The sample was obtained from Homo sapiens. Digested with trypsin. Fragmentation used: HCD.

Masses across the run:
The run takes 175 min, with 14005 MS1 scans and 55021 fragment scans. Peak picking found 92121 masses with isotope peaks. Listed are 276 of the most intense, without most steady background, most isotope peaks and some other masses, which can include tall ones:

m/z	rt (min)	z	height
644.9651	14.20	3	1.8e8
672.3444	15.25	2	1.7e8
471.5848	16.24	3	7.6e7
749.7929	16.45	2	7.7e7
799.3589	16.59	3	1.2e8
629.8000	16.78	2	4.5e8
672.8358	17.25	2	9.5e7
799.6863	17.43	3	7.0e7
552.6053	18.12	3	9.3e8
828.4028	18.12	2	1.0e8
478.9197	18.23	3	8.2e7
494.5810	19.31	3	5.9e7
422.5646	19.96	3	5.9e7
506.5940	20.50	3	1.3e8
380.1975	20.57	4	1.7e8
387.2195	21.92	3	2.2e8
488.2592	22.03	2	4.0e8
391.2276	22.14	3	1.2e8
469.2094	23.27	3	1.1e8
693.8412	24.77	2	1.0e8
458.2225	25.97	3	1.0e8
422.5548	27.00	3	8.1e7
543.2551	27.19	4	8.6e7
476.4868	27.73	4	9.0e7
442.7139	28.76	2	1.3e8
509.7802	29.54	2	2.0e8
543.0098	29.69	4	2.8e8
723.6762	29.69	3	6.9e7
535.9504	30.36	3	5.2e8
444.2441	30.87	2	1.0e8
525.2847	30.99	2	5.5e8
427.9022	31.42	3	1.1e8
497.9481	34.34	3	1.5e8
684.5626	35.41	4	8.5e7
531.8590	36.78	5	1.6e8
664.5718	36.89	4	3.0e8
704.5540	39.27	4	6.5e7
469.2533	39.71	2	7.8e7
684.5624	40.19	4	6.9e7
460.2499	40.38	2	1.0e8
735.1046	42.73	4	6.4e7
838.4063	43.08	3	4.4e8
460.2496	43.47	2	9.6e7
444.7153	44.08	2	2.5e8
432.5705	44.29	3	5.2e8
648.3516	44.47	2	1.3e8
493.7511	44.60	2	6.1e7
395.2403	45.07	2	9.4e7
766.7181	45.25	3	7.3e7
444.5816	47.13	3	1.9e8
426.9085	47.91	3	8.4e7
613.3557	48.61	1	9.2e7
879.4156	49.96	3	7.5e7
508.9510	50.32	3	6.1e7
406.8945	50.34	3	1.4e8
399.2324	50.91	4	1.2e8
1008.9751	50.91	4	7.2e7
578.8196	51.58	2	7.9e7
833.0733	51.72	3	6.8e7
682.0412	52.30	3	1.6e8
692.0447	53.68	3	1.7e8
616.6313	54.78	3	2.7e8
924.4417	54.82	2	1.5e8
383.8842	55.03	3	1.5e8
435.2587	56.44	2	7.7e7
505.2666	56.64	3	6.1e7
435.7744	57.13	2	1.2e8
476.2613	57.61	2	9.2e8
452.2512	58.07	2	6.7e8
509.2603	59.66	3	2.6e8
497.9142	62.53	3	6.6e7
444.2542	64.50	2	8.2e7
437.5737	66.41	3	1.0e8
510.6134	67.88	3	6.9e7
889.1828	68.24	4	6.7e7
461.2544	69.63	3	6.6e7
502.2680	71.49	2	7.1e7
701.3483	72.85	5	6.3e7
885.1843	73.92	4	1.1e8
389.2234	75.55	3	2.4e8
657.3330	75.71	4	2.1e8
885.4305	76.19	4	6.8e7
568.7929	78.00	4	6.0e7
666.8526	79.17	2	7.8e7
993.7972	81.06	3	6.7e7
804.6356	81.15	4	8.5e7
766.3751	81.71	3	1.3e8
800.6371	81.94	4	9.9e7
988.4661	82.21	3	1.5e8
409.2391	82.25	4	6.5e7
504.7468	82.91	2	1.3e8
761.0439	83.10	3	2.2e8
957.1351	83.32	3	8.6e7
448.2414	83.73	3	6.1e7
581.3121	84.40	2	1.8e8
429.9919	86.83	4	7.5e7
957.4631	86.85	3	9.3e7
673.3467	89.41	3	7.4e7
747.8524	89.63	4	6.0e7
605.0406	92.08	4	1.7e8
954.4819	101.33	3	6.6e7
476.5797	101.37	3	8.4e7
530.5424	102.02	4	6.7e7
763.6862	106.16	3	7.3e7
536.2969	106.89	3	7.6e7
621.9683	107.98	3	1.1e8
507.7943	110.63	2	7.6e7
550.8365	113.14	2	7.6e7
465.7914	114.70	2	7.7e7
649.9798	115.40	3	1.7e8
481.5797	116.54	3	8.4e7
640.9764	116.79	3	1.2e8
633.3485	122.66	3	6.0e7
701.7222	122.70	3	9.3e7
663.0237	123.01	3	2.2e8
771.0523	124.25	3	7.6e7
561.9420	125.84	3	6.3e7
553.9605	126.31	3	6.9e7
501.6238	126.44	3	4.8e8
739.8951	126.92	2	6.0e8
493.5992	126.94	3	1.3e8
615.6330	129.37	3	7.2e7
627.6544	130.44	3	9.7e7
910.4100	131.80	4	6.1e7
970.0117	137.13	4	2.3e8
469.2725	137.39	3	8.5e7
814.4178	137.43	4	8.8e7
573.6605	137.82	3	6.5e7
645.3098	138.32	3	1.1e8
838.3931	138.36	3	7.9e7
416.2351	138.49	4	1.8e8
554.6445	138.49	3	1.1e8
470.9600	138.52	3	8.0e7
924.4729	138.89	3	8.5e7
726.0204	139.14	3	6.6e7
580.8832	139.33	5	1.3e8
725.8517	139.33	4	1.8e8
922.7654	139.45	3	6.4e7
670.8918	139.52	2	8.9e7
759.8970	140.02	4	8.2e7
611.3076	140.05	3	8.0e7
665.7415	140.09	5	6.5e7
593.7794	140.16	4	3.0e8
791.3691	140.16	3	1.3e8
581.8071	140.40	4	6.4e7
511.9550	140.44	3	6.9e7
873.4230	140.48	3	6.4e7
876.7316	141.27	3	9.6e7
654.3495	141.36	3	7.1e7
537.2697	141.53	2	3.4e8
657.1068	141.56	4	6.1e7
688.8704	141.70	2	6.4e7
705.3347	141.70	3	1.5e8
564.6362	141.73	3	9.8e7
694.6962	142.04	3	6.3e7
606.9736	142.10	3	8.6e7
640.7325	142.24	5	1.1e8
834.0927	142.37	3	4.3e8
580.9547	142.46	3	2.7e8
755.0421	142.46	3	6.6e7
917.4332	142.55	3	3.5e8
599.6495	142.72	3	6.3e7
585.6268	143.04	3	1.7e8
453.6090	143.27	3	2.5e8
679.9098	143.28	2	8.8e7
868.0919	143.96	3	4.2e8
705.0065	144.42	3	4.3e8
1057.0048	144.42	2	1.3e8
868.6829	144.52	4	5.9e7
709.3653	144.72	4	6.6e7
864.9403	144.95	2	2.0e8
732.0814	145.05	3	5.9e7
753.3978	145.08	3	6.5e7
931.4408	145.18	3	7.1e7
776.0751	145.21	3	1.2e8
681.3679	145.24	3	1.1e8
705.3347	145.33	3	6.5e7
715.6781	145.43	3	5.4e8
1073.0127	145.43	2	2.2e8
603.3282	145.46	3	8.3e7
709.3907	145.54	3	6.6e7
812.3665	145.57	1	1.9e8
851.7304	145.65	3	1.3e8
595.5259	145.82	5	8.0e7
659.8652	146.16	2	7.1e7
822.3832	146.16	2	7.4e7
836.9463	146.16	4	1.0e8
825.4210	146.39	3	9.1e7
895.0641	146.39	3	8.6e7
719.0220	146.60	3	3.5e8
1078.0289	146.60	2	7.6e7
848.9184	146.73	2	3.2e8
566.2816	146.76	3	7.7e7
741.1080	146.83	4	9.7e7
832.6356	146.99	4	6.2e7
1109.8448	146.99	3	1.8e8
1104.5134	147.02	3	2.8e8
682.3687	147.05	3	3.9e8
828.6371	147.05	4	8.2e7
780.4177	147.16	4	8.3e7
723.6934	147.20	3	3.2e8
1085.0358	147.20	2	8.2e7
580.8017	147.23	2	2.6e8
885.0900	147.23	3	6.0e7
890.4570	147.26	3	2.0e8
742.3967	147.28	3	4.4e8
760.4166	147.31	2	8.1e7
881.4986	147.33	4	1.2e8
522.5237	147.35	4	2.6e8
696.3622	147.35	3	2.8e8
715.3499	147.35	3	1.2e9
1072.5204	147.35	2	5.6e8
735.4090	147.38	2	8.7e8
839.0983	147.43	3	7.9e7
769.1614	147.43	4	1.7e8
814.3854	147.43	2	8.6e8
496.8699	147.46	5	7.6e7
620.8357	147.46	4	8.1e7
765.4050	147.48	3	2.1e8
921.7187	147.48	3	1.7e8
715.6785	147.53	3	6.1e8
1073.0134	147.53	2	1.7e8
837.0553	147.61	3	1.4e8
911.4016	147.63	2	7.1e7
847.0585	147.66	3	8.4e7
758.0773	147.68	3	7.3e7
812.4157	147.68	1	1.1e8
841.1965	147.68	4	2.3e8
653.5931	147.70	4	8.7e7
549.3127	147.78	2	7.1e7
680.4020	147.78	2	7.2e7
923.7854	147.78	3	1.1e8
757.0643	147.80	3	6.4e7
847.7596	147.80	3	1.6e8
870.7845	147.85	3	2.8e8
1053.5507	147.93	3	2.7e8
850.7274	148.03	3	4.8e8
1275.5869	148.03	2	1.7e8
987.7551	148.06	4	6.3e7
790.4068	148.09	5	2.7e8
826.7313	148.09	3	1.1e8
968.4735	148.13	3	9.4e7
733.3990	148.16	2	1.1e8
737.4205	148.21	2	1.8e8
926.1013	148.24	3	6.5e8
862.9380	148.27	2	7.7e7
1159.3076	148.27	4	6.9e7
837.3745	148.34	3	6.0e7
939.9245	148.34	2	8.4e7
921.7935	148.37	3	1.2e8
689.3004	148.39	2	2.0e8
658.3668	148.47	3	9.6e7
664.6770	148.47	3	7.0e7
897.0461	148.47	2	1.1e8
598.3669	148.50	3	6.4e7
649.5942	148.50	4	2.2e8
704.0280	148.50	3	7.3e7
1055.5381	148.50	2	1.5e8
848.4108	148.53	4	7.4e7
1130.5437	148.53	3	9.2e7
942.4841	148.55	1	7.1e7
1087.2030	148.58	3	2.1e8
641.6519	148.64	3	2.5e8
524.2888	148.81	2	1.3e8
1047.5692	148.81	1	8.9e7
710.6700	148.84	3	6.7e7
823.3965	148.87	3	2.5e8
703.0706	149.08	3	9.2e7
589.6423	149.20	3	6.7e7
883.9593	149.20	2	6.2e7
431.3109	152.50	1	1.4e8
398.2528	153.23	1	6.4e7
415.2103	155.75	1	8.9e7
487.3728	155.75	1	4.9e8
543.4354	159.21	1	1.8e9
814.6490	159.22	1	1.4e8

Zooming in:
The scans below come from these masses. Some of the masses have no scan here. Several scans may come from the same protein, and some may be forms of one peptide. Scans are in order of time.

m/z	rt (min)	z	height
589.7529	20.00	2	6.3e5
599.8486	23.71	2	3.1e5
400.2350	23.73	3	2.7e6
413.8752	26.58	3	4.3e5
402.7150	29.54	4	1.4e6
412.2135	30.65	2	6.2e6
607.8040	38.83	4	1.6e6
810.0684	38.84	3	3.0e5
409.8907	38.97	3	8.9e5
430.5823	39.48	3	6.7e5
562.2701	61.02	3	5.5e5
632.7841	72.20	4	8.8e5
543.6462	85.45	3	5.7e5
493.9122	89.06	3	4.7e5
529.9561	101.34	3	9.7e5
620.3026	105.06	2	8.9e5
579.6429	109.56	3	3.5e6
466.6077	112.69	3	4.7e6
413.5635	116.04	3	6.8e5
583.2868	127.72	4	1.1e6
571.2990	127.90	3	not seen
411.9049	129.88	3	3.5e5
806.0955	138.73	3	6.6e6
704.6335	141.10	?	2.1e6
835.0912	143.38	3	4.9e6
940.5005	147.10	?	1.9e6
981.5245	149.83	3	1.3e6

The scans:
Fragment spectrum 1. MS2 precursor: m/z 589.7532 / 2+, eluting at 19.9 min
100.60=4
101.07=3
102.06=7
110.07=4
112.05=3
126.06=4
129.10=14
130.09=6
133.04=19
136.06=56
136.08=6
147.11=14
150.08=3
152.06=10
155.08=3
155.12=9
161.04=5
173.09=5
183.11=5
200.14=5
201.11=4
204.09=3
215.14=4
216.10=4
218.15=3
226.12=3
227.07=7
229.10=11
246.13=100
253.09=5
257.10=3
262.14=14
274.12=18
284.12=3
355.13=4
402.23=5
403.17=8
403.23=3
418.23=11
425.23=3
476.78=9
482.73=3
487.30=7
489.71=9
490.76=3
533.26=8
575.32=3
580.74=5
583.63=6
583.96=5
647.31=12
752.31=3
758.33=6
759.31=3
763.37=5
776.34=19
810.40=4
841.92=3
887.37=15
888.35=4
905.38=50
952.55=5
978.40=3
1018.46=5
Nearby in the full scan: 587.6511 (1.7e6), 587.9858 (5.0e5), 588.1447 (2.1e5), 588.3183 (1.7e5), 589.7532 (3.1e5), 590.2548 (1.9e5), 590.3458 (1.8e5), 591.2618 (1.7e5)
Ranking:
#1 C(cam)IEENN(deam)GVDK, probability 0.50
#2 C(cam)LEENN(deam)GVDK, probability 0.50
The I/L forms fit the peaks equally well.
From: Neutral amino acid transporter A (SLC1A4, P43007) (or a close relative)
Peaks accounted for, taking the likeliest candidate:
147.11  y1 +K
262.14  y2 +D
418.23  y4 +GV
533.26  y5 +N(deam)
776.34  y7 +EN
905.38  y8 +E
1018.46  y9 +I
274.12  b2 +C(cam)I
403.17  b3 +E
129.10  y1-H2O
130.09  y1-NH3
758.33  y7-H2O
887.37  y8-H2O
888.35  y8-NH3
133.04  a1
246.13  a2
102.06  imm(E)

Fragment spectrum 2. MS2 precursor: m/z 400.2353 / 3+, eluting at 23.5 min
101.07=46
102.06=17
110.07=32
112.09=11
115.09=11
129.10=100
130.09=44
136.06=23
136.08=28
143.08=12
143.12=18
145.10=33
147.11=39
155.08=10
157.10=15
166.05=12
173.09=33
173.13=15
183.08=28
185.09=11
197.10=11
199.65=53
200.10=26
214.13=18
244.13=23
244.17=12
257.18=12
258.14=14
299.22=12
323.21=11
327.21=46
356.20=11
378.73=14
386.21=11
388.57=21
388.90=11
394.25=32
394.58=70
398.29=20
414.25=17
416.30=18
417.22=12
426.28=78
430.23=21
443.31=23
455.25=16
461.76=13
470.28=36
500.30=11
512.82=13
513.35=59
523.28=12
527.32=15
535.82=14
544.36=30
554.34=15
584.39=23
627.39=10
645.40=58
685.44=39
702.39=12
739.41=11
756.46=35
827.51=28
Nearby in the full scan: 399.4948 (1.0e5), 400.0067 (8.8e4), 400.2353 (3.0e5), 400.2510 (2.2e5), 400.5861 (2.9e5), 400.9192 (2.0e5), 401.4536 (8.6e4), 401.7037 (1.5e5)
Ranking:
#1 AQTAAATAPRIK, probability 0.99
From: Succinate dehydrogenase [ubiquinone] iron-sulfur subunit, mitochondrial (SDHB, P21912)
Peaks accounted for:
147.11  y1 +K
416.30  y3 +RI
513.35  y4 +P
257.18  y4++
584.39  y5 +A
685.44  y6 +T
827.51  y8 +AA
414.25  y8++
500.30  y10++ +TA
200.10  b2 +AQ
129.10  y1-H2O
130.09  y1-NH3
398.29  y3-H2O
183.08  b2-NH3
244.13  internal-TAA
101.07  imm(Q)
112.09  imm(R-NH3)

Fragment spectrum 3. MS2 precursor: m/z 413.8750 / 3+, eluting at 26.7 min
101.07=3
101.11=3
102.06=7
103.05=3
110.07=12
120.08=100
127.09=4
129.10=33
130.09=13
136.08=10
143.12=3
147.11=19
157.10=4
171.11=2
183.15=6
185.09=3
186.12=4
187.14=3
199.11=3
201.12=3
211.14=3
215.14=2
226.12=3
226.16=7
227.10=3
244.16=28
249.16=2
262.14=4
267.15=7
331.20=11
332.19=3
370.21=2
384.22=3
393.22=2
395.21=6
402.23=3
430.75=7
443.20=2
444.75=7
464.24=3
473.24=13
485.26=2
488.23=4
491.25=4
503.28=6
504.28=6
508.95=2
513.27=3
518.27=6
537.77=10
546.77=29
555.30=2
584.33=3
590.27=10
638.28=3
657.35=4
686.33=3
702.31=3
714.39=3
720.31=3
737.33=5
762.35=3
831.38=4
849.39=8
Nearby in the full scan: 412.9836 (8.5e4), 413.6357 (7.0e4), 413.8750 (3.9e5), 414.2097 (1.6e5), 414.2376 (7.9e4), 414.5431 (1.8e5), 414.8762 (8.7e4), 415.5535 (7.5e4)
Ranking:
#1 FFRNGDTASPK, probability 0.99
From: Protein disulfide-isomerase (P4HB, P07237)
Peaks accounted for:
147.11  y1 +K
244.16  y2 +P
331.20  y3 +S
402.23  y4 +A
503.28  y5 +T
473.24  y9++
546.77  y10++ +F
737.33  b6
129.10  y1-H2O
130.09  y1-NH3
226.16  y2-H2O
157.10  y3-H2O++
384.22  y4-H2O
464.24  y9-H2O++
537.77  y10-H2O++
720.31  b6-NH3
267.15  a2
185.09  internal-SP
443.20  internal-RNGD
101.11  imm(K)
120.08  imm(F)

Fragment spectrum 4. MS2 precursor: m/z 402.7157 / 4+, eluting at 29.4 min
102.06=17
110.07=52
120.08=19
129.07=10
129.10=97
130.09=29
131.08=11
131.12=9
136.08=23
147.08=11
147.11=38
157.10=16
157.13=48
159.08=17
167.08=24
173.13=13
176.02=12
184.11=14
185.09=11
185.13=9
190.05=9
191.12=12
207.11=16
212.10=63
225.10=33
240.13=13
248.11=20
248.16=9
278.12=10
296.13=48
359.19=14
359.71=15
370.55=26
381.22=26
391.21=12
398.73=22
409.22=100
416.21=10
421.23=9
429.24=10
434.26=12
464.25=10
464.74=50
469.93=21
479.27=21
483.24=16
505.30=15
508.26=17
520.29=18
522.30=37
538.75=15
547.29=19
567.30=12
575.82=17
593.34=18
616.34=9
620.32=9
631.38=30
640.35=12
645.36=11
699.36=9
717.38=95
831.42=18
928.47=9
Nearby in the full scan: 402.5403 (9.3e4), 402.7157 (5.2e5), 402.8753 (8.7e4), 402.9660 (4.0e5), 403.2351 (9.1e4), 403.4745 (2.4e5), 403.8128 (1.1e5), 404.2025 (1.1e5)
Ranking:
#1 HSAILASPNPDEKTK, probability 0.99
From: Syntaxin-1A (STX1A, Q16623)
Peaks accounted for:
147.11  y1 +K
248.16  y2 +T
505.30  y4 +EK
620.32  y5 +D
717.38  y6 +P
359.19  y6++
831.42  y7 +N
416.21  y7++
928.47  y8 +P
464.74  y8++
508.26  y9++ +S
225.10  b2 +HS
296.13  b3 +A
409.22  b4 +I
522.30  b5 +L
593.34  b6 +A
129.10  y1-H2O
130.09  y1-NH3
699.36  y6-H2O
278.12  b3-H2O
391.21  b4-H2O
381.22  a4
131.08  internal-SA-CO
157.10  internal-SP-CO
157.13  internal-AI-CO
159.08  internal-SA
167.08  internal-SP-H2O
184.11  internal-PN-CO
185.09  internal-SP
185.13  internal-AI
212.10  internal-PN
102.06  imm(E)
110.07  imm(H)

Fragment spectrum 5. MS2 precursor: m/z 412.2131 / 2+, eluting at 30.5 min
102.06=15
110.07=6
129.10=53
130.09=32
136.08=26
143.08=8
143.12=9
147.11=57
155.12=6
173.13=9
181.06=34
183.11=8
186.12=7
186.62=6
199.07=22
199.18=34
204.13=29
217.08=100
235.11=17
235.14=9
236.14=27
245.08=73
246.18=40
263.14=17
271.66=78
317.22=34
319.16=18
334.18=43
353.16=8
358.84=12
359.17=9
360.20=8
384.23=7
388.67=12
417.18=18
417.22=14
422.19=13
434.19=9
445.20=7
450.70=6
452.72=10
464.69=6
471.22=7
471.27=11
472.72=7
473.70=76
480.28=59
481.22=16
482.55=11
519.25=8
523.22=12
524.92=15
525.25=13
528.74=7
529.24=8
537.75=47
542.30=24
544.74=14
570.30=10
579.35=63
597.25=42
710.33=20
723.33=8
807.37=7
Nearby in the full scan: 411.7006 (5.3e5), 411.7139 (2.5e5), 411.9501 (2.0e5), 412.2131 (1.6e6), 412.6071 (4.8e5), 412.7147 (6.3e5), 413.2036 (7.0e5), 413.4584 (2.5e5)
Ranking:
#1 DEVYAVK, probability 0.99
From: Protein kinase C epsilon type (PRKCE, Q02156)
Peaks accounted for:
147.11  y1 +K
246.18  y2 +V
317.22  y3 +A
480.28  y4 +Y
579.35  y5 +V
245.08  b2 +DE
129.10  y1-H2O
130.09  y1-NH3
217.08  a2
334.18  internal-VYA
102.06  imm(E)
136.08  imm(Y)

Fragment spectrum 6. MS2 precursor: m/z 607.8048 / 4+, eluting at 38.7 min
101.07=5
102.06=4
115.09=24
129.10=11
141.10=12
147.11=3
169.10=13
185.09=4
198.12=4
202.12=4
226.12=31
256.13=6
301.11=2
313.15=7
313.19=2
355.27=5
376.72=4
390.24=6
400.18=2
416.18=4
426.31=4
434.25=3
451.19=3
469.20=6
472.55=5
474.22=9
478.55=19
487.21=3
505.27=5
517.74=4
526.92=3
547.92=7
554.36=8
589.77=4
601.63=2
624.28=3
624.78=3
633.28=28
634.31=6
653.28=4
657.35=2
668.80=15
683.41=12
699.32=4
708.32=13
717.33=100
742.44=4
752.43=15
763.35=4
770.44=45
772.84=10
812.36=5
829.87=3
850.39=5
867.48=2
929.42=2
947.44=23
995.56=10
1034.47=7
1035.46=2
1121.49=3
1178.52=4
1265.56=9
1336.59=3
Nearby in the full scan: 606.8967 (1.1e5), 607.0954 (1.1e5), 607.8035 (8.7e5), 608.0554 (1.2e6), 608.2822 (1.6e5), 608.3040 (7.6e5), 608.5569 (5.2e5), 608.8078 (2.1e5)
Ranking:
#1 KLIAGAESPQPASGSSPSEEDRSK, probability 0.99
From: Protein kinase C epsilon type (PRKCE, Q02156)
Peaks accounted for:
147.11  y1 +K
390.24  y3 +RS
505.27  y4 +D
169.10  y4+++
634.31  y5 +E
763.35  y6 +E
850.39  y7 +S
947.44  y8 +P
474.22  y8++
1034.47  y9 +S
517.74  y9++
1121.49  y10 +S
1178.52  y11 +G
589.77  y11++
1265.56  y12 +S
633.28  y12++
1336.59  y13 +A
668.80  y13++
717.33  y14++ +P
478.55  y14+++
829.87  y16++ +PQ
355.27  b3 +KLI
426.31  b4 +A
554.36  b6 +GA
683.41  b7 +E
770.44  b8 +S
867.48  b9 +P
434.25  b9++
995.56  b10 +Q
129.10  y1-H2O
929.42  y8-H2O
624.28  y12-H2O++
624.78  y12-NH3++
708.32  y14-H2O++
772.84  y15-NH3++
752.43  b8-H2O
376.72  b8-H2O++
742.44  a8
185.09  internal-SP
198.12  internal-PQ-CO
226.12  internal-PQ
256.13  internal-PAS
313.15  internal-SPQ
313.19  internal-IAGA
400.18  internal-PASGS
487.21  internal-PASGSS
101.07  imm(Q)
102.06  imm(E)

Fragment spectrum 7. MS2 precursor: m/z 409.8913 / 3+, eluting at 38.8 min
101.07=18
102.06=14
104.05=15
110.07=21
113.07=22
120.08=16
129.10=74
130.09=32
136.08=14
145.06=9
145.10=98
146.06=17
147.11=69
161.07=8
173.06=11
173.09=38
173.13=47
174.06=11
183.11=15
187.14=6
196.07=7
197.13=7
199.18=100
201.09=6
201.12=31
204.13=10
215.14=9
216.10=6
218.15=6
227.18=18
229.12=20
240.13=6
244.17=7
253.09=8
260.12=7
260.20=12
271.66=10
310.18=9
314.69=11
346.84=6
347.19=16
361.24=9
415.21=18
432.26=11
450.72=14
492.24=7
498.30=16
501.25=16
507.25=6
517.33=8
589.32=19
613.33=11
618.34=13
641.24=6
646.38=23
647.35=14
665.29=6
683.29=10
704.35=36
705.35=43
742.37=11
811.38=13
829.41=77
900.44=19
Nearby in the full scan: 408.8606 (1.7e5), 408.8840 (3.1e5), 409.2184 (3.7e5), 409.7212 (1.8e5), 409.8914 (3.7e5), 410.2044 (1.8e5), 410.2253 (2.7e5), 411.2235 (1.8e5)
Ranking:
#1 LITASEDHTLK, probability 0.99
From: Striatin (STRN, O43815)
Peaks accounted for:
147.11  y1 +K
260.20  y2 +L
361.24  y3 +T
498.30  y4 +H
613.33  y5 +D
742.37  y6 +E
829.41  y7 +S
415.21  y7++
900.44  y8 +A
450.72  y8++
501.25  y9++ +T
227.18  b2 +LI
129.10  y1-H2O
130.09  y1-NH3
811.38  y7-H2O
492.24  y9-H2O++
199.18  a2
260.12  internal-TAS
102.06  imm(E)
110.07  imm(H)

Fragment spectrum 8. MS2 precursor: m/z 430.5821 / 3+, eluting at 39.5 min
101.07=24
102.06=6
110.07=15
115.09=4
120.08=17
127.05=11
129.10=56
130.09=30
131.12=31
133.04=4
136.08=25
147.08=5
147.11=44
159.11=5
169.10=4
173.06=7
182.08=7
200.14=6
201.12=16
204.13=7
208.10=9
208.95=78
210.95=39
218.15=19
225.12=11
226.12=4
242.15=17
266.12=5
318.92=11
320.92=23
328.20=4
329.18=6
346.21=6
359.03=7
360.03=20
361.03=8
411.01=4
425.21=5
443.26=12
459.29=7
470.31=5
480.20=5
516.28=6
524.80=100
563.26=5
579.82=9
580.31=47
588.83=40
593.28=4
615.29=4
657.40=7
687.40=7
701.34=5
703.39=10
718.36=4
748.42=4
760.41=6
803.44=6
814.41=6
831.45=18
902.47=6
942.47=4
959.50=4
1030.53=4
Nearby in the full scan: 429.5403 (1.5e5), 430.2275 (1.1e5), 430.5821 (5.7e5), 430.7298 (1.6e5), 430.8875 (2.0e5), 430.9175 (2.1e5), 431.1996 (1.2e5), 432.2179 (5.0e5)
Ranking:
#1 LQYQRAALQAK, probability 0.99
From: Coiled-coil and C2 domain-containing protein 1B (CC2D1B, Q5T0F9)
Peaks accounted for:
147.11  y1 +K
218.15  y2 +A
346.21  y3 +Q
459.29  y4 +L
443.26  y8++
524.80  y9++ +Y
588.83  y10++ +Q
242.15  b2 +LQ
760.41  b6
831.45  b7 +A
129.10  y1-H2O
130.09  y1-NH3
200.14  y2-H2O
201.12  y2-NH3
328.20  y3-H2O
329.18  y3-NH3
516.28  y9-NH3++
580.31  y10-NH3++
225.12  b2-NH3
814.41  b7-NH3
101.07  imm(Q)
136.08  imm(Y)

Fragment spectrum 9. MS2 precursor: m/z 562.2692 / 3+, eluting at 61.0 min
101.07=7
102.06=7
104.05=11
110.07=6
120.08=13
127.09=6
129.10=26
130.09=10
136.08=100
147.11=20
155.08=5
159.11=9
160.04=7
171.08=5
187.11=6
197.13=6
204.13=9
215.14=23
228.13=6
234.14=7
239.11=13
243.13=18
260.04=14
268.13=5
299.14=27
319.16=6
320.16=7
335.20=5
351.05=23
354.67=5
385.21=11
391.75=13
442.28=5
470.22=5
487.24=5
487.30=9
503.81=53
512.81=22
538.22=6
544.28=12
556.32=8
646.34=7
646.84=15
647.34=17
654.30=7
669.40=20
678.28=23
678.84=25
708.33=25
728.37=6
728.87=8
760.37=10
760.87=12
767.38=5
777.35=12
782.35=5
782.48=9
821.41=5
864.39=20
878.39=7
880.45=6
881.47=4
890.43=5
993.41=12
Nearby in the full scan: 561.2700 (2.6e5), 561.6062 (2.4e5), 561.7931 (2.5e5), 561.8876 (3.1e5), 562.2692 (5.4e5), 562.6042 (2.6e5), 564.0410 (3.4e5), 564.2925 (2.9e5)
Ranking:
#1 THPSDLGLSVNC(cam)QEK, probability 0.99
From: SLIT and NTRK-like protein 4 (SLITRK4, Q8IW52)
Peaks accounted for:
147.11  y1 +K
678.28  y5
777.35  y6 +V
864.39  y7 +S
239.11  b2 +TH
538.22  b5 +PSD
708.33  b7 +LG
354.67  b7++
821.41  b8 +L
129.10  y1-H2O
130.09  y1-NH3
890.43  b9-H2O
101.07  imm(Q)
102.06  imm(E)
110.07  imm(H)

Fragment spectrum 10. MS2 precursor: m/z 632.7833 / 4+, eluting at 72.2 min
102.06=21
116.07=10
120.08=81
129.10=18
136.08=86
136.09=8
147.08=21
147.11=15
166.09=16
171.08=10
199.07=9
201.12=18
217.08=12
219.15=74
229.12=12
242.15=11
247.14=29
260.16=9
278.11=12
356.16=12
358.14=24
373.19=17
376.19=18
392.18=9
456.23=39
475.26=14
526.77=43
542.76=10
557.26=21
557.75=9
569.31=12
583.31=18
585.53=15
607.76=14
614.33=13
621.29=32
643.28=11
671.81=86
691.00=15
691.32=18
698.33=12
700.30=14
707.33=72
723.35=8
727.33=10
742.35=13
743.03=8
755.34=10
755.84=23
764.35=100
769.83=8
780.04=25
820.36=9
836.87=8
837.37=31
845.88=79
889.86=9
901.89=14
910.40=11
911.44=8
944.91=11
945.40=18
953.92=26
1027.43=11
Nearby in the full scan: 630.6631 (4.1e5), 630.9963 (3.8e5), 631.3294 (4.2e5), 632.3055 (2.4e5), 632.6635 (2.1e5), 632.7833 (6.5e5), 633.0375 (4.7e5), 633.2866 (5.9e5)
Ranking:
#1 FVEVM(ox)SEYNATQSDYRERC(cam)K, probability 0.99
From: Syntaxin-1A (STX1A, Q16623)
Peaks accounted for:
147.11  y1 +K
911.44  y6
456.23  y6++
557.26  y8++ +SD
621.29  y9++ +Q
671.81  y10++ +T
707.33  y11++ +A
764.35  y12++ +N
845.88  y13++ +Y
910.40  y14++ +E
953.92  y15++ +S
1027.43  y16++ +M(ox)
247.14  b2 +FV
376.19  b3 +E
475.26  b4 +V
129.10  y1-H2O
698.33  y11-H2O++
755.34  y12-H2O++
755.84  y12-NH3++
836.87  y13-H2O++
837.37  y13-NH3++
901.89  y14-NH3++
944.91  y15-H2O++
945.40  y15-NH3++
820.36  b7-H2O
219.15  a2
199.07  internal-SE-H2O
201.12  internal-VE-CO
217.08  internal-SE
229.12  internal-VE
278.11  internal-YN
102.06  imm(E)
120.08  imm(F)
136.08  imm(Y)

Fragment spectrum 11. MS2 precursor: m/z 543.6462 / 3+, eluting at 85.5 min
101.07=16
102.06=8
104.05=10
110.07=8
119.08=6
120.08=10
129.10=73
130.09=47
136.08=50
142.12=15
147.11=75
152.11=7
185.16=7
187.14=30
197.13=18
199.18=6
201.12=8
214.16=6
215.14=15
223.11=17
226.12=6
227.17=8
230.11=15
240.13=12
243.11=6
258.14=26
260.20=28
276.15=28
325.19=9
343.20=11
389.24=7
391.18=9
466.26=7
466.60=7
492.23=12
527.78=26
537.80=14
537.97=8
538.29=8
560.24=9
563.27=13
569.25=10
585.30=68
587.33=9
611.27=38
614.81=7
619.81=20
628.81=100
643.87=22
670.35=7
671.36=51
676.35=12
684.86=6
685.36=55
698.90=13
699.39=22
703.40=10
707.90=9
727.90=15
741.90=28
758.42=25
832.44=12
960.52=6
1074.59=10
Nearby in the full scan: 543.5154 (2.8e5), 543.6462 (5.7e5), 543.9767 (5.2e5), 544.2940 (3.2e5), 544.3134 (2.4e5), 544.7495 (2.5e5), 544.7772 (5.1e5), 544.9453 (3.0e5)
Ranking:
#1 LTQLVNKESNLIEK, probability 0.99
From: Metaxin-3 (MTX3, Q5HYI7)
Peaks accounted for:
147.11  y1 +K
276.15  y2 +E
389.24  y3 +I
703.40  y6 +SNL
832.44  y7 +E
960.52  y8 +K
1074.59  y9 +N
537.80  y9++
587.33  y10++ +V
643.87  y11++ +L
707.90  y12++ +Q
758.42  y13++ +T
215.14  b2 +LT
343.20  b3 +Q
129.10  y1-H2O
130.09  y1-NH3
258.14  y2-H2O
698.90  y12-H2O++
699.39  y12-NH3++
197.13  b2-H2O
325.19  b3-H2O
187.14  a2
537.97  precursor-NH3+++
101.07  imm(Q)
102.06  imm(E)

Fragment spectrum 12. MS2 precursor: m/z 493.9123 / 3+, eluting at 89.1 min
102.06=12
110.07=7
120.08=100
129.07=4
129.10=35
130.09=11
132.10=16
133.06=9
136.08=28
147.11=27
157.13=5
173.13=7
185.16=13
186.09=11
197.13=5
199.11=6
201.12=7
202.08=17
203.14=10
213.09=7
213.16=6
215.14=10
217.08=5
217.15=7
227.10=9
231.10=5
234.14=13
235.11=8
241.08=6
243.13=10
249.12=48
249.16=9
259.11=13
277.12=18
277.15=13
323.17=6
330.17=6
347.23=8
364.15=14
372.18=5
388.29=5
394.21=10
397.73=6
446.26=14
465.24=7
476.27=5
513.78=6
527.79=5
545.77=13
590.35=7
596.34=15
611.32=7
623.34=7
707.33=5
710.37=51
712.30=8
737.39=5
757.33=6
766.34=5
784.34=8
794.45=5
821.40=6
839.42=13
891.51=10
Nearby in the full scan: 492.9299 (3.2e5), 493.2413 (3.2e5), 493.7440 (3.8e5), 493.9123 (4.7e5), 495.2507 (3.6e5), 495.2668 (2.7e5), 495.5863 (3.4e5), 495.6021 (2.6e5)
Ranking:
#1 EELEELM(ox)SDIKK, probability 0.90
From: Syntaxin-1A (STX1A, Q16623)
Peaks accounted for:
147.11  y1 +K
388.29  y3 +IK
590.35  y5 +SD
737.39  y6 +M(ox)
611.32  y10++
372.18  b3 +EEL
129.10  y1-H2O
130.09  y1-NH3
545.77  y9-H2O++
241.08  b2-H2O
102.06  a1
231.10  a2

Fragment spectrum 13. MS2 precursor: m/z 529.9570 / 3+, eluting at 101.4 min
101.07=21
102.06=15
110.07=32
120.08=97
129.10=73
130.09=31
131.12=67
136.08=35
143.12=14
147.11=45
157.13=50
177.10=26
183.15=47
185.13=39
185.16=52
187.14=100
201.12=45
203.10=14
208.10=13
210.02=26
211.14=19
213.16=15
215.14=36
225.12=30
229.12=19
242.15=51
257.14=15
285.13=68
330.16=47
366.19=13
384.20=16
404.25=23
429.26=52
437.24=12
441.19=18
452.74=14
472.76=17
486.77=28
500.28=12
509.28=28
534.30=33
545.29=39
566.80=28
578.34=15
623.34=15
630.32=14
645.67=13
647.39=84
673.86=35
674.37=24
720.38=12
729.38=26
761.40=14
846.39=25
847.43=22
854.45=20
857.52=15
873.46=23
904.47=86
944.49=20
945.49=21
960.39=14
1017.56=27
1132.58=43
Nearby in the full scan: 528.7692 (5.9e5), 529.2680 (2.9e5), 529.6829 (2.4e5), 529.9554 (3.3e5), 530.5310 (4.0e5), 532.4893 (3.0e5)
Ranking:
#1 LQTLDIGSNLEKEK, probability 0.99
From: EH domain-binding protein 1 (EHBP1, Q8NDI1)
Peaks accounted for:
147.11  y1 +K
404.25  y3 +KE
904.47  y8
452.74  y8++
1017.56  y9 +I
509.28  y9++
1132.58  y10 +D
566.80  y10++
623.34  y11++ +L
673.86  y12++ +T
242.15  b2 +LQ
129.10  y1-H2O
130.09  y1-NH3
500.28  y9-H2O++
729.38  y13-NH3++
225.12  b2-NH3
330.16  internal-TLD
101.07  imm(Q)
102.06  imm(E)

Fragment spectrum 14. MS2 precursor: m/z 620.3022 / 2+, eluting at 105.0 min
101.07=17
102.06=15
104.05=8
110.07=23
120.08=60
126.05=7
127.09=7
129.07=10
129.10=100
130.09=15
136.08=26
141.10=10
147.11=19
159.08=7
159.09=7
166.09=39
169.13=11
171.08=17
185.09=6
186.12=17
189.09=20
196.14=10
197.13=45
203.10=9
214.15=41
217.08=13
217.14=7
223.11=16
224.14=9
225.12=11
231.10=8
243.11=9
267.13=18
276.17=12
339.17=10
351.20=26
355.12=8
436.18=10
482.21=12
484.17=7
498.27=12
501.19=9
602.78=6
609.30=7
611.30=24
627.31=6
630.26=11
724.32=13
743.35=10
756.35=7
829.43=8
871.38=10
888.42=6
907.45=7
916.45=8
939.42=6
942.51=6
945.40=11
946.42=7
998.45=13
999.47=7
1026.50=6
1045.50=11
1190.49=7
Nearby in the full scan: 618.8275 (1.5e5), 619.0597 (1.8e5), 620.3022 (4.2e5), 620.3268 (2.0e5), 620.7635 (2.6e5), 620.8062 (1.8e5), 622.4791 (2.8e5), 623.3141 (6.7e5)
Ranking:
#1 QINQEEFKGF, probability 0.99
From: Protein kinase C epsilon type (PRKCE, Q02156)
Peaks accounted for:
166.09  y1 +F
223.11  y2 +G
351.20  y3 +K
498.27  y4 +F
627.31  y5 +E
756.35  y6 +E
998.45  y8 +NQ
609.30  y5-H2O
224.14  b2-H2O
225.12  b2-NH3
339.17  b3-NH3
724.32  b6-H2O
871.38  b7-H2O
999.47  b8-H2O
101.07  a1
214.15  a2
611.30  precursor-H2O++
501.19  internal-NQEE
102.06  imm(E)
120.08  imm(F)

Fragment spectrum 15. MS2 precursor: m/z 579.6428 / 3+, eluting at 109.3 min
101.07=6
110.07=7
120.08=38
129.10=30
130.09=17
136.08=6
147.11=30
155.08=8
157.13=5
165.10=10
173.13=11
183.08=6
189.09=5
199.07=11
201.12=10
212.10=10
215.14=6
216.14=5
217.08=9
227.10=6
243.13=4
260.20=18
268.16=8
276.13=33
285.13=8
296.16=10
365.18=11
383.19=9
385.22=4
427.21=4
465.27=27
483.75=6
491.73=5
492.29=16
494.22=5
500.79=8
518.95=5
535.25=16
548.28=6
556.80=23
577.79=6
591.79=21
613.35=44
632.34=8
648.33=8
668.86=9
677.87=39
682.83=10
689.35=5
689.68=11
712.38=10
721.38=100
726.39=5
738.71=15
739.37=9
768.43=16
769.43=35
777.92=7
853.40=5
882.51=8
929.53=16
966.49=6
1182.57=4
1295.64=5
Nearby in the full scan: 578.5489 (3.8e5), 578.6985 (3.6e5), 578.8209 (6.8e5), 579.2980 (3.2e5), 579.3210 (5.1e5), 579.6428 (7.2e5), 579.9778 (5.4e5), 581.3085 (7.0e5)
Ranking:
#1 (pyro)-QALSEIETRHSEIIK, probability 0.99
From: Syntaxin-1A (STX1A, Q16623)
Peaks accounted for:
147.11  y1 +K
260.20  y2 +I
882.51  y7
492.29  y8++ +T
556.80  y9++ +E
613.35  y10++ +I
677.87  y11++ +E
721.38  y12++ +S
777.92  y13++ +L
518.95  y13+++
183.08  b2 +(pyro)-QA
296.16  b3 +L
383.19  b4 +S
682.83  b12++
739.37  b13++ +I
129.10  y1-H2O
130.09  y1-NH3
668.86  y11-H2O++
712.38  y12-H2O++
365.18  b4-H2O
494.22  b5-H2O
155.08  a2
268.16  a3
173.13  internal-LS-CO
189.09  internal-SE-CO
199.07  internal-SE-H2O
201.12  internal-LS
215.14  internal-EI-CO
217.08  internal-SE
243.13  internal-EI
101.07  imm(Q)
110.07  imm(H)

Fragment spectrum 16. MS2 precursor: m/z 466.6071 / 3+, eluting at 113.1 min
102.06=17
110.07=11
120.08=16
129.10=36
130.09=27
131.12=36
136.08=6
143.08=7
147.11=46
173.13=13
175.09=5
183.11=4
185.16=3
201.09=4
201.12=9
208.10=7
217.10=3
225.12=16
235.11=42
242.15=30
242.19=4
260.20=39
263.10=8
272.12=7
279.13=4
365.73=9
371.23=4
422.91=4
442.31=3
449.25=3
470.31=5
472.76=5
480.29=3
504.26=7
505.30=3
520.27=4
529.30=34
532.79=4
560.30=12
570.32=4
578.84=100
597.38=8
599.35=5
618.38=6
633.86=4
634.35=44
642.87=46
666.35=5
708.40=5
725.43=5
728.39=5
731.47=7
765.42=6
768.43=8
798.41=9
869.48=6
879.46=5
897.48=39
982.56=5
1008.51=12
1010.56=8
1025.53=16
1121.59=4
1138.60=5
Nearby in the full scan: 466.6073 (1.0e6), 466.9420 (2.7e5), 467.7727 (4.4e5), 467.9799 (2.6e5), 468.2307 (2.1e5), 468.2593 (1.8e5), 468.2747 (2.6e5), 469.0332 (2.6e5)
Ranking:
#1 LQVLRLDGNEIK, probability 0.98
From: Fibromodulin (FMOD, Q06828)
Peaks accounted for:
147.11  y1 +K
260.20  y2 +I
560.30  y5 +GNE
472.76  y8++ +RLD
529.30  y9++ +L
578.84  y10++ +V
642.87  y11++ +Q
242.15  b2 +LQ
505.30  b9++
129.10  y1-H2O
130.09  y1-NH3
242.19  y2-H2O
371.23  y3-H2O
570.32  y10-NH3++
633.86  y11-H2O++
634.35  y11-NH3++
225.12  b2-NH3
1121.59  b10-NH3
102.06  imm(E)

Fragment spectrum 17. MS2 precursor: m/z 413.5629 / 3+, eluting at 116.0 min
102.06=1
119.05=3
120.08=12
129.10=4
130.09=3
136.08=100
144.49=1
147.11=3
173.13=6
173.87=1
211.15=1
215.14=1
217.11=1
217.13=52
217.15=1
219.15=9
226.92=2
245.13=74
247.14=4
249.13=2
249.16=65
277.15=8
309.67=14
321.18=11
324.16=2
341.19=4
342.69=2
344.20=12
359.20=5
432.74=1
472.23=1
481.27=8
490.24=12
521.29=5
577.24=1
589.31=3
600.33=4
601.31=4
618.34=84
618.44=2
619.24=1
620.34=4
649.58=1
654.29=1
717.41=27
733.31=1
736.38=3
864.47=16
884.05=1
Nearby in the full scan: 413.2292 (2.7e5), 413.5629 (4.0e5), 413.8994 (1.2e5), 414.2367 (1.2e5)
Ranking:
#1 YLPFVPSRMK picked at isotope +1, probability 0.99
From: Fibromodulin (FMOD, Q06828)
Peaks accounted for:
147.11  y1 +K
521.29  y4 +SRM
618.34  y5 +P
309.67  y5++
359.20  y6++ +V
864.47  y7 +F
432.74  y7++
481.27  y8++ +P
321.18  y8+++
277.15  b2 +YL
620.34  b5 +PFV
717.41  b6 +P
129.10  y1-H2O
130.09  y1-NH3
600.33  y5-H2O
601.31  y5-NH3
249.16  a2
211.15  internal-LP
217.13  internal-PF-CO
219.15  internal-FV-CO
245.13  internal-PF
247.14  internal-FV
341.19  internal-PSR
344.20  internal-PFV
120.08  imm(F)
136.08  imm(Y)

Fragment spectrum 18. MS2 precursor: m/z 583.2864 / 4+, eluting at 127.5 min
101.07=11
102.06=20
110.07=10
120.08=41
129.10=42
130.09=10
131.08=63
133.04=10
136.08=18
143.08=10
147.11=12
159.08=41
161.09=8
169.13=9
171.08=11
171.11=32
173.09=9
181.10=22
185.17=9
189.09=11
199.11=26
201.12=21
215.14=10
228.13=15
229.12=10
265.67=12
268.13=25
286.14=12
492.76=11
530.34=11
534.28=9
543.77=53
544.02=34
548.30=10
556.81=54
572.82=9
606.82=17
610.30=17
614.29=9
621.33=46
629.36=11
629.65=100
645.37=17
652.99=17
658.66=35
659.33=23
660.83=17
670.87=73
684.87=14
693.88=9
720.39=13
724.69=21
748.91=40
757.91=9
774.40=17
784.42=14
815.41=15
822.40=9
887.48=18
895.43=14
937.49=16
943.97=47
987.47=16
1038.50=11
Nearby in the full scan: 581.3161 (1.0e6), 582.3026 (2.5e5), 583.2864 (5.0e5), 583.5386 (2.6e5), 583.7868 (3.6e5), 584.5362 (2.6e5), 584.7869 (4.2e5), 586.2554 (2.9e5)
Ranking:
#1 SAPTSPC(cam)DQEIKELEN(deam)NIRK, probability 0.95
From: Protein kinase C epsilon type (PRKCE, Q02156)
Peaks accounted for:
147.11  y1 +K
530.34  y4 +NIR
265.67  y4++
645.37  y5 +N(deam)
774.40  y6 +E
887.48  y7 +L
572.82  y9++ +KE
629.36  y10++ +I
693.88  y11++ +E
757.91  y12++ +Q
815.41  y13++ +D
895.43  y14++ +C(cam)
943.97  y15++ +P
629.65  y15+++
987.47  y16++ +S
658.66  y16+++
724.69  y18+++ +PT
543.77  y18++++
159.08  b2 +SA
129.10  y1-H2O
130.09  y1-NH3
684.87  y11-H2O++
748.91  y12-H2O++
131.08  a2
228.13  a3
161.09  internal-TS-CO
171.08  internal-TS-H2O
171.11  internal-PT-CO
181.10  internal-PT-H2O
189.09  internal-TS
199.11  internal-PT
268.13  internal-PTS-H2O
286.14  internal-PTS
101.07  imm(Q)
102.06  imm(E)
133.04  imm(C(cam))
544.02  y18++++ M+1

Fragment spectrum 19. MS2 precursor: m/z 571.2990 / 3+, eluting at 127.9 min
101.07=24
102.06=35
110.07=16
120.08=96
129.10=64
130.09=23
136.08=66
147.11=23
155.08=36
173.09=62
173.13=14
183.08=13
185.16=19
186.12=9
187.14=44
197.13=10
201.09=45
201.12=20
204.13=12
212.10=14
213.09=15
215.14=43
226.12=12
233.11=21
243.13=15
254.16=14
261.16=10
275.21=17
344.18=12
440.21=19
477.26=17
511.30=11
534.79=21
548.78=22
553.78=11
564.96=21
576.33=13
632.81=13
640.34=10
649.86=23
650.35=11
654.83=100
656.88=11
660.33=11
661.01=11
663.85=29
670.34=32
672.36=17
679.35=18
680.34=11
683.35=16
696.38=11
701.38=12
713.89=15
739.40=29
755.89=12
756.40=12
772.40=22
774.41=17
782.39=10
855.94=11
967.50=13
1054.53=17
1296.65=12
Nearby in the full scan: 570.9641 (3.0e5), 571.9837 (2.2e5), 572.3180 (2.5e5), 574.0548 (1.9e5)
Ranking:
#1 AETLELSDLYVSDKK picked at isotope +1, probability 0.99
From: EH domain-binding protein 1 (EHBP1, Q8NDI1)
Peaks accounted for:
147.11  y1 +K
275.21  y2 +K
477.26  y4 +SD
576.33  y5 +V
739.40  y6 +Y
967.50  y8 +DL
1054.53  y9 +S
1296.65  y11 +EL
755.89  y13++ +TL
201.09  b2 +AE
129.10  y1-H2O
130.09  y1-NH3
696.38  y12-H2O++
183.08  b2-H2O
173.09  a2
564.96  precursor-H2O+++
855.94  precursor++
102.06  imm(E)
136.08  imm(Y)

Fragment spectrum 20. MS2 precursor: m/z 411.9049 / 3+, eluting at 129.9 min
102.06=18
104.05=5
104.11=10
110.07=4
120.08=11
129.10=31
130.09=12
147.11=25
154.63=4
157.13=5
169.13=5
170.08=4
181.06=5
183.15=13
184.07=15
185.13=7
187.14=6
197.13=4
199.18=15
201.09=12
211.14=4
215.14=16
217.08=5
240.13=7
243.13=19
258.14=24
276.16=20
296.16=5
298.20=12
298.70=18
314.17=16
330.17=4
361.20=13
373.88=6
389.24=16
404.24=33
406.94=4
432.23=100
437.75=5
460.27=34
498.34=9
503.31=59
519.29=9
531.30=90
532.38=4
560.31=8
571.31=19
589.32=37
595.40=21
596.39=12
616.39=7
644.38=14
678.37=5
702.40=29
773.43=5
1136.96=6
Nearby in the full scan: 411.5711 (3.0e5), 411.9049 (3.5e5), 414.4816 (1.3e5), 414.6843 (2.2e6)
Ranking:
#1 RFGAVLEALEK picked at isotope +1, probability 0.99
From: Coiled-coil and C2 domain-containing protein 1B (CC2D1B, Q5T0F9)
Peaks accounted for:
147.11  y1 +K
276.16  y2 +E
389.24  y3 +L
460.27  y4 +A
589.32  y5 +E
702.40  y6 +L
361.20  b3 +RFG
432.23  b4 +A
531.30  b5 +V
644.38  b6 +L
773.43  b7 +E
129.10  y1-H2O
130.09  y1-NH3
258.14  y2-H2O
571.31  y5-H2O
404.24  a4
503.31  a5
616.39  a6
157.13  internal-AL-CO
185.13  internal-AL
201.09  internal-EA
215.14  internal-LE-CO
243.13  internal-LE
296.16  internal-LEA-H2O
314.17  internal-LEA
102.06  imm(E)
120.08  imm(F)

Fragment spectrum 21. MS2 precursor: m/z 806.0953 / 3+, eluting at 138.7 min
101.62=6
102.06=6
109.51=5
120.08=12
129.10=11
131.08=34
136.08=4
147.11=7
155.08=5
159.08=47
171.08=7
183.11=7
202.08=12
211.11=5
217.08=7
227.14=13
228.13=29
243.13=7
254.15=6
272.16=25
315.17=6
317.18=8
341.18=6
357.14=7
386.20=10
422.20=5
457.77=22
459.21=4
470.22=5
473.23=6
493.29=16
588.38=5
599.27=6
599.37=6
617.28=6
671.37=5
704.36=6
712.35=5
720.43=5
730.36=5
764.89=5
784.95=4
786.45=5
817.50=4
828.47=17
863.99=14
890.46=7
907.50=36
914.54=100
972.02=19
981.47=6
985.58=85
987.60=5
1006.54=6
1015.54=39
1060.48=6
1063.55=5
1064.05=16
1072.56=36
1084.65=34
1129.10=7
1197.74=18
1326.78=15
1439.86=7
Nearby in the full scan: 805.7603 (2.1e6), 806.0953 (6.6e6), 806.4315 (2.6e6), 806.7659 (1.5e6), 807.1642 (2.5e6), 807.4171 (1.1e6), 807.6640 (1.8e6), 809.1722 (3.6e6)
Ranking:
#1 SALNSESASELELVAPTQARLTK picked at isotope +1, probability 0.99
From: PEX5-related protein (PEX5L, Q8IYB4)
Peaks accounted for:
147.11  y1 +K
588.38  y5
914.54  y8 +PTQ
457.77  y8++
985.58  y9 +A
493.29  y9++
1084.65  y10 +V
1197.74  y11 +L
599.37  y11++
1326.78  y12 +E
1439.86  y13 +L
720.43  y13++
784.95  y14++ +E
828.47  y15++ +S
863.99  y16++ +A
907.50  y17++ +S
972.02  y18++ +E
1015.54  y19++ +S
1072.56  y20++ +N
1129.10  y21++ +L
159.08  b2 +SA
272.16  b3 +L
386.20  b4 +N
473.23  b5 +S
129.10  y1-H2O
1006.54  y19-H2O++
1064.05  y20-NH3++
254.15  b3-H2O
131.08  a2
202.08  internal-NS
217.08  internal-SE
228.13  internal-LN
243.13  internal-EL
315.17  internal-LNS
459.21  internal-SELE
102.06  imm(E)

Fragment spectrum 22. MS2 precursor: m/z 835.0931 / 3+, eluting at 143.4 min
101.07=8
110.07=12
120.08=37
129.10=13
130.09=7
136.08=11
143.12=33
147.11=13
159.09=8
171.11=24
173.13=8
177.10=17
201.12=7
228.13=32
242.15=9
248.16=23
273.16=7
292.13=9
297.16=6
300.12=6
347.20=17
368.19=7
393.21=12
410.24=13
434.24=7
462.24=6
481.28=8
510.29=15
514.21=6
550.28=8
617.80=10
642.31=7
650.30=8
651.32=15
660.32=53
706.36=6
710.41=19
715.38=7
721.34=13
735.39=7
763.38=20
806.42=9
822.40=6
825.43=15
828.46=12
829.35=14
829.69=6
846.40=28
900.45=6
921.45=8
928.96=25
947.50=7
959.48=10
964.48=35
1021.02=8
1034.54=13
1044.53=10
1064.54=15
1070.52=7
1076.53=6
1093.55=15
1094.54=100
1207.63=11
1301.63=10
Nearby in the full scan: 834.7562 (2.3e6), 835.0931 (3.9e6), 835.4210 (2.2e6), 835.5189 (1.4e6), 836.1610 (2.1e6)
Ranking: no peptide assigned

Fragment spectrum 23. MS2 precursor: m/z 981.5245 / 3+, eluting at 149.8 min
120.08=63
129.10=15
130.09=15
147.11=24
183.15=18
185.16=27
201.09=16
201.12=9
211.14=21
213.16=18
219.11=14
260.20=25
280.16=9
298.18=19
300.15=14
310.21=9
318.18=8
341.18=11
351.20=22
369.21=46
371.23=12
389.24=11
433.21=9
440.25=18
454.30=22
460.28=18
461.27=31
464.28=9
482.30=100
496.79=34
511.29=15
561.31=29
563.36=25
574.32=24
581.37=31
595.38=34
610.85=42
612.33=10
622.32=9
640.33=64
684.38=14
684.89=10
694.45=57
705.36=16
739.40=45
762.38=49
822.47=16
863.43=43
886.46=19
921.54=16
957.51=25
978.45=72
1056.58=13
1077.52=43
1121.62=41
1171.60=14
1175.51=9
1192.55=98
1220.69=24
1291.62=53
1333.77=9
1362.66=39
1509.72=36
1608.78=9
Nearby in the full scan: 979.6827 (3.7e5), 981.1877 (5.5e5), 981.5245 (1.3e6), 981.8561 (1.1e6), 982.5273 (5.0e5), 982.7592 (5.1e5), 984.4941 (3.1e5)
Ranking:
#1 LVPLSAIPGSVVAEVFAVDVDTGMNAELK picked at isotope +1, probability 0.99
From: Protocadherin-9 (PCDH9, Q9HC56)
Peaks accounted for:
147.11  y1 +K
260.20  y2 +L
389.24  y3 +E
460.28  y4 +A
574.32  y5 +N
705.36  y6 +M
762.38  y7 +G
863.43  y8 +T
978.45  y9 +D
1077.52  y10 +V
1192.55  y11 +D
1291.62  y12 +V
1362.66  y13 +A
1509.72  y14 +F
1608.78  y15 +V
213.16  b2 +LV
310.21  b3 +P
581.37  b6 +LSA
694.45  b7 +I
1333.77  b14
129.10  y1-H2O
130.09  y1-NH3
371.23  y3-H2O
1175.51  y11-NH3
563.36  b6-H2O
185.16  a2
183.15  internal-PL-CO
201.09  internal-AE
201.12  internal-LS
211.14  internal-PL
219.11  internal-FA
280.16  internal-PLS-H2O
298.18  internal-PLS
300.15  internal-VAE
318.18  internal-VFA
341.18  internal-PGSV
369.21  internal-PLSA
433.21  internal-FAVD
440.25  internal-PGSVV
482.30  internal-PLSAI
511.29  internal-PGSVVA
120.08  imm(F)

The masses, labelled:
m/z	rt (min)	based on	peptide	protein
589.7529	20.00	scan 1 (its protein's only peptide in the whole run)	C(cam)IEENN(deam)GVDK (I or L uncertain)	SLC1A4 (or a close relative) (rests on one peptide)
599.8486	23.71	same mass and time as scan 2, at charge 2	AQTAAATAPRIK	SDHB
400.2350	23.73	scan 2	AQTAAATAPRIK	SDHB
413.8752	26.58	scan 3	FFRNGDTASPK	P4HB
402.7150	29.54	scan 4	HSAILASPNPDEKTK	STX1A
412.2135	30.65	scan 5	DEVYAVK	PRKCE
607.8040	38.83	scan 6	KLIAGAESPQPASGSSPSEEDRSK	PRKCE
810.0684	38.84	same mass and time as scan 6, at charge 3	KLIAGAESPQPASGSSPSEEDRSK	PRKCE
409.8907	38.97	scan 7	LITASEDHTLK	STRN
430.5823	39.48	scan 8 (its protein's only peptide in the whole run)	LQYQRAALQAK	CC2D1B (rests on one peptide)
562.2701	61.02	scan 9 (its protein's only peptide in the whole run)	THPSDLGLSVNC(cam)QEK	SLITRK4 (rests on one peptide)
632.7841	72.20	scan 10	FVEVM(ox)SEYNATQSDYRERC(cam)K	STX1A
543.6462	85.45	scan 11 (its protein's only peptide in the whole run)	LTQLVNKESNLIEK	MTX3 (rests on one peptide)
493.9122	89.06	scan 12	EELEELM(ox)SDIKK	STX1A
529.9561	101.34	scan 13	LQTLDIGSNLEKEK	EHBP1
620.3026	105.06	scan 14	QINQEEFKGF	PRKCE
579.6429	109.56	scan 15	(pyro)-QALSEIETRHSEIIK	STX1A
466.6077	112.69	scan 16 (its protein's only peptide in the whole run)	LQVLRLDGNEIK	FMOD (rests on one peptide)
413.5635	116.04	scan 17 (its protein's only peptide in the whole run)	YLPFVPSRMK picked at isotope +1	FMOD (rests on one peptide)
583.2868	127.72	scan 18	SAPTSPC(cam)DQEIKELEN(deam)NIRK	PRKCE
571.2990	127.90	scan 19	AETLELSDLYVSDKK picked at isotope +1	EHBP1
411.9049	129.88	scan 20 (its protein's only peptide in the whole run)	RFGAVLEALEK picked at isotope +1	CC2D1B (rests on one peptide)
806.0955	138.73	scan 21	SALNSESASELELVAPTQARLTK picked at isotope +1	PEX5L
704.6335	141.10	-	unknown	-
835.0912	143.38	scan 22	unknown	-
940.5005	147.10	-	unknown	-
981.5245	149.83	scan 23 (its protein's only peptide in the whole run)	LVPLSAIPGSVVAEVFAVDVDTGMNAELK picked at isotope +1	PCDH9 (rests on one peptide)

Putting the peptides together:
- Scans 4, 10, 12 and 15: 4 peptides of Syntaxin-1A (STX1A, Q16623). These scans cover residues 58-84, 127-146 and 190-204 of its 288 residues.
- Scans 5, 6, 14 and 18: 4 peptides of Protein kinase C epsilon type (PRKCE, Q02156). These scans cover residues 322-365, 431-437 and 719-728 of its 737 residues.
- Scans 8 and 20: 2 peptides of Coiled-coil and C2 domain-containing protein 1B (CC2D1B, Q5T0F9). These scans cover residues 315-325 and 545-555 of its 858 residues.
- Scans 13 and 19: 2 peptides of EH domain-binding protein 1 (EHBP1, Q8NDI1). These scans cover residues 692-706 and 723-736 of its 1231 residues.
- Scans 16 and 17: 2 peptides of Fibromodulin (FMOD, Q06828). These scans cover residues 99-108 and 345-356 of its 376 residues.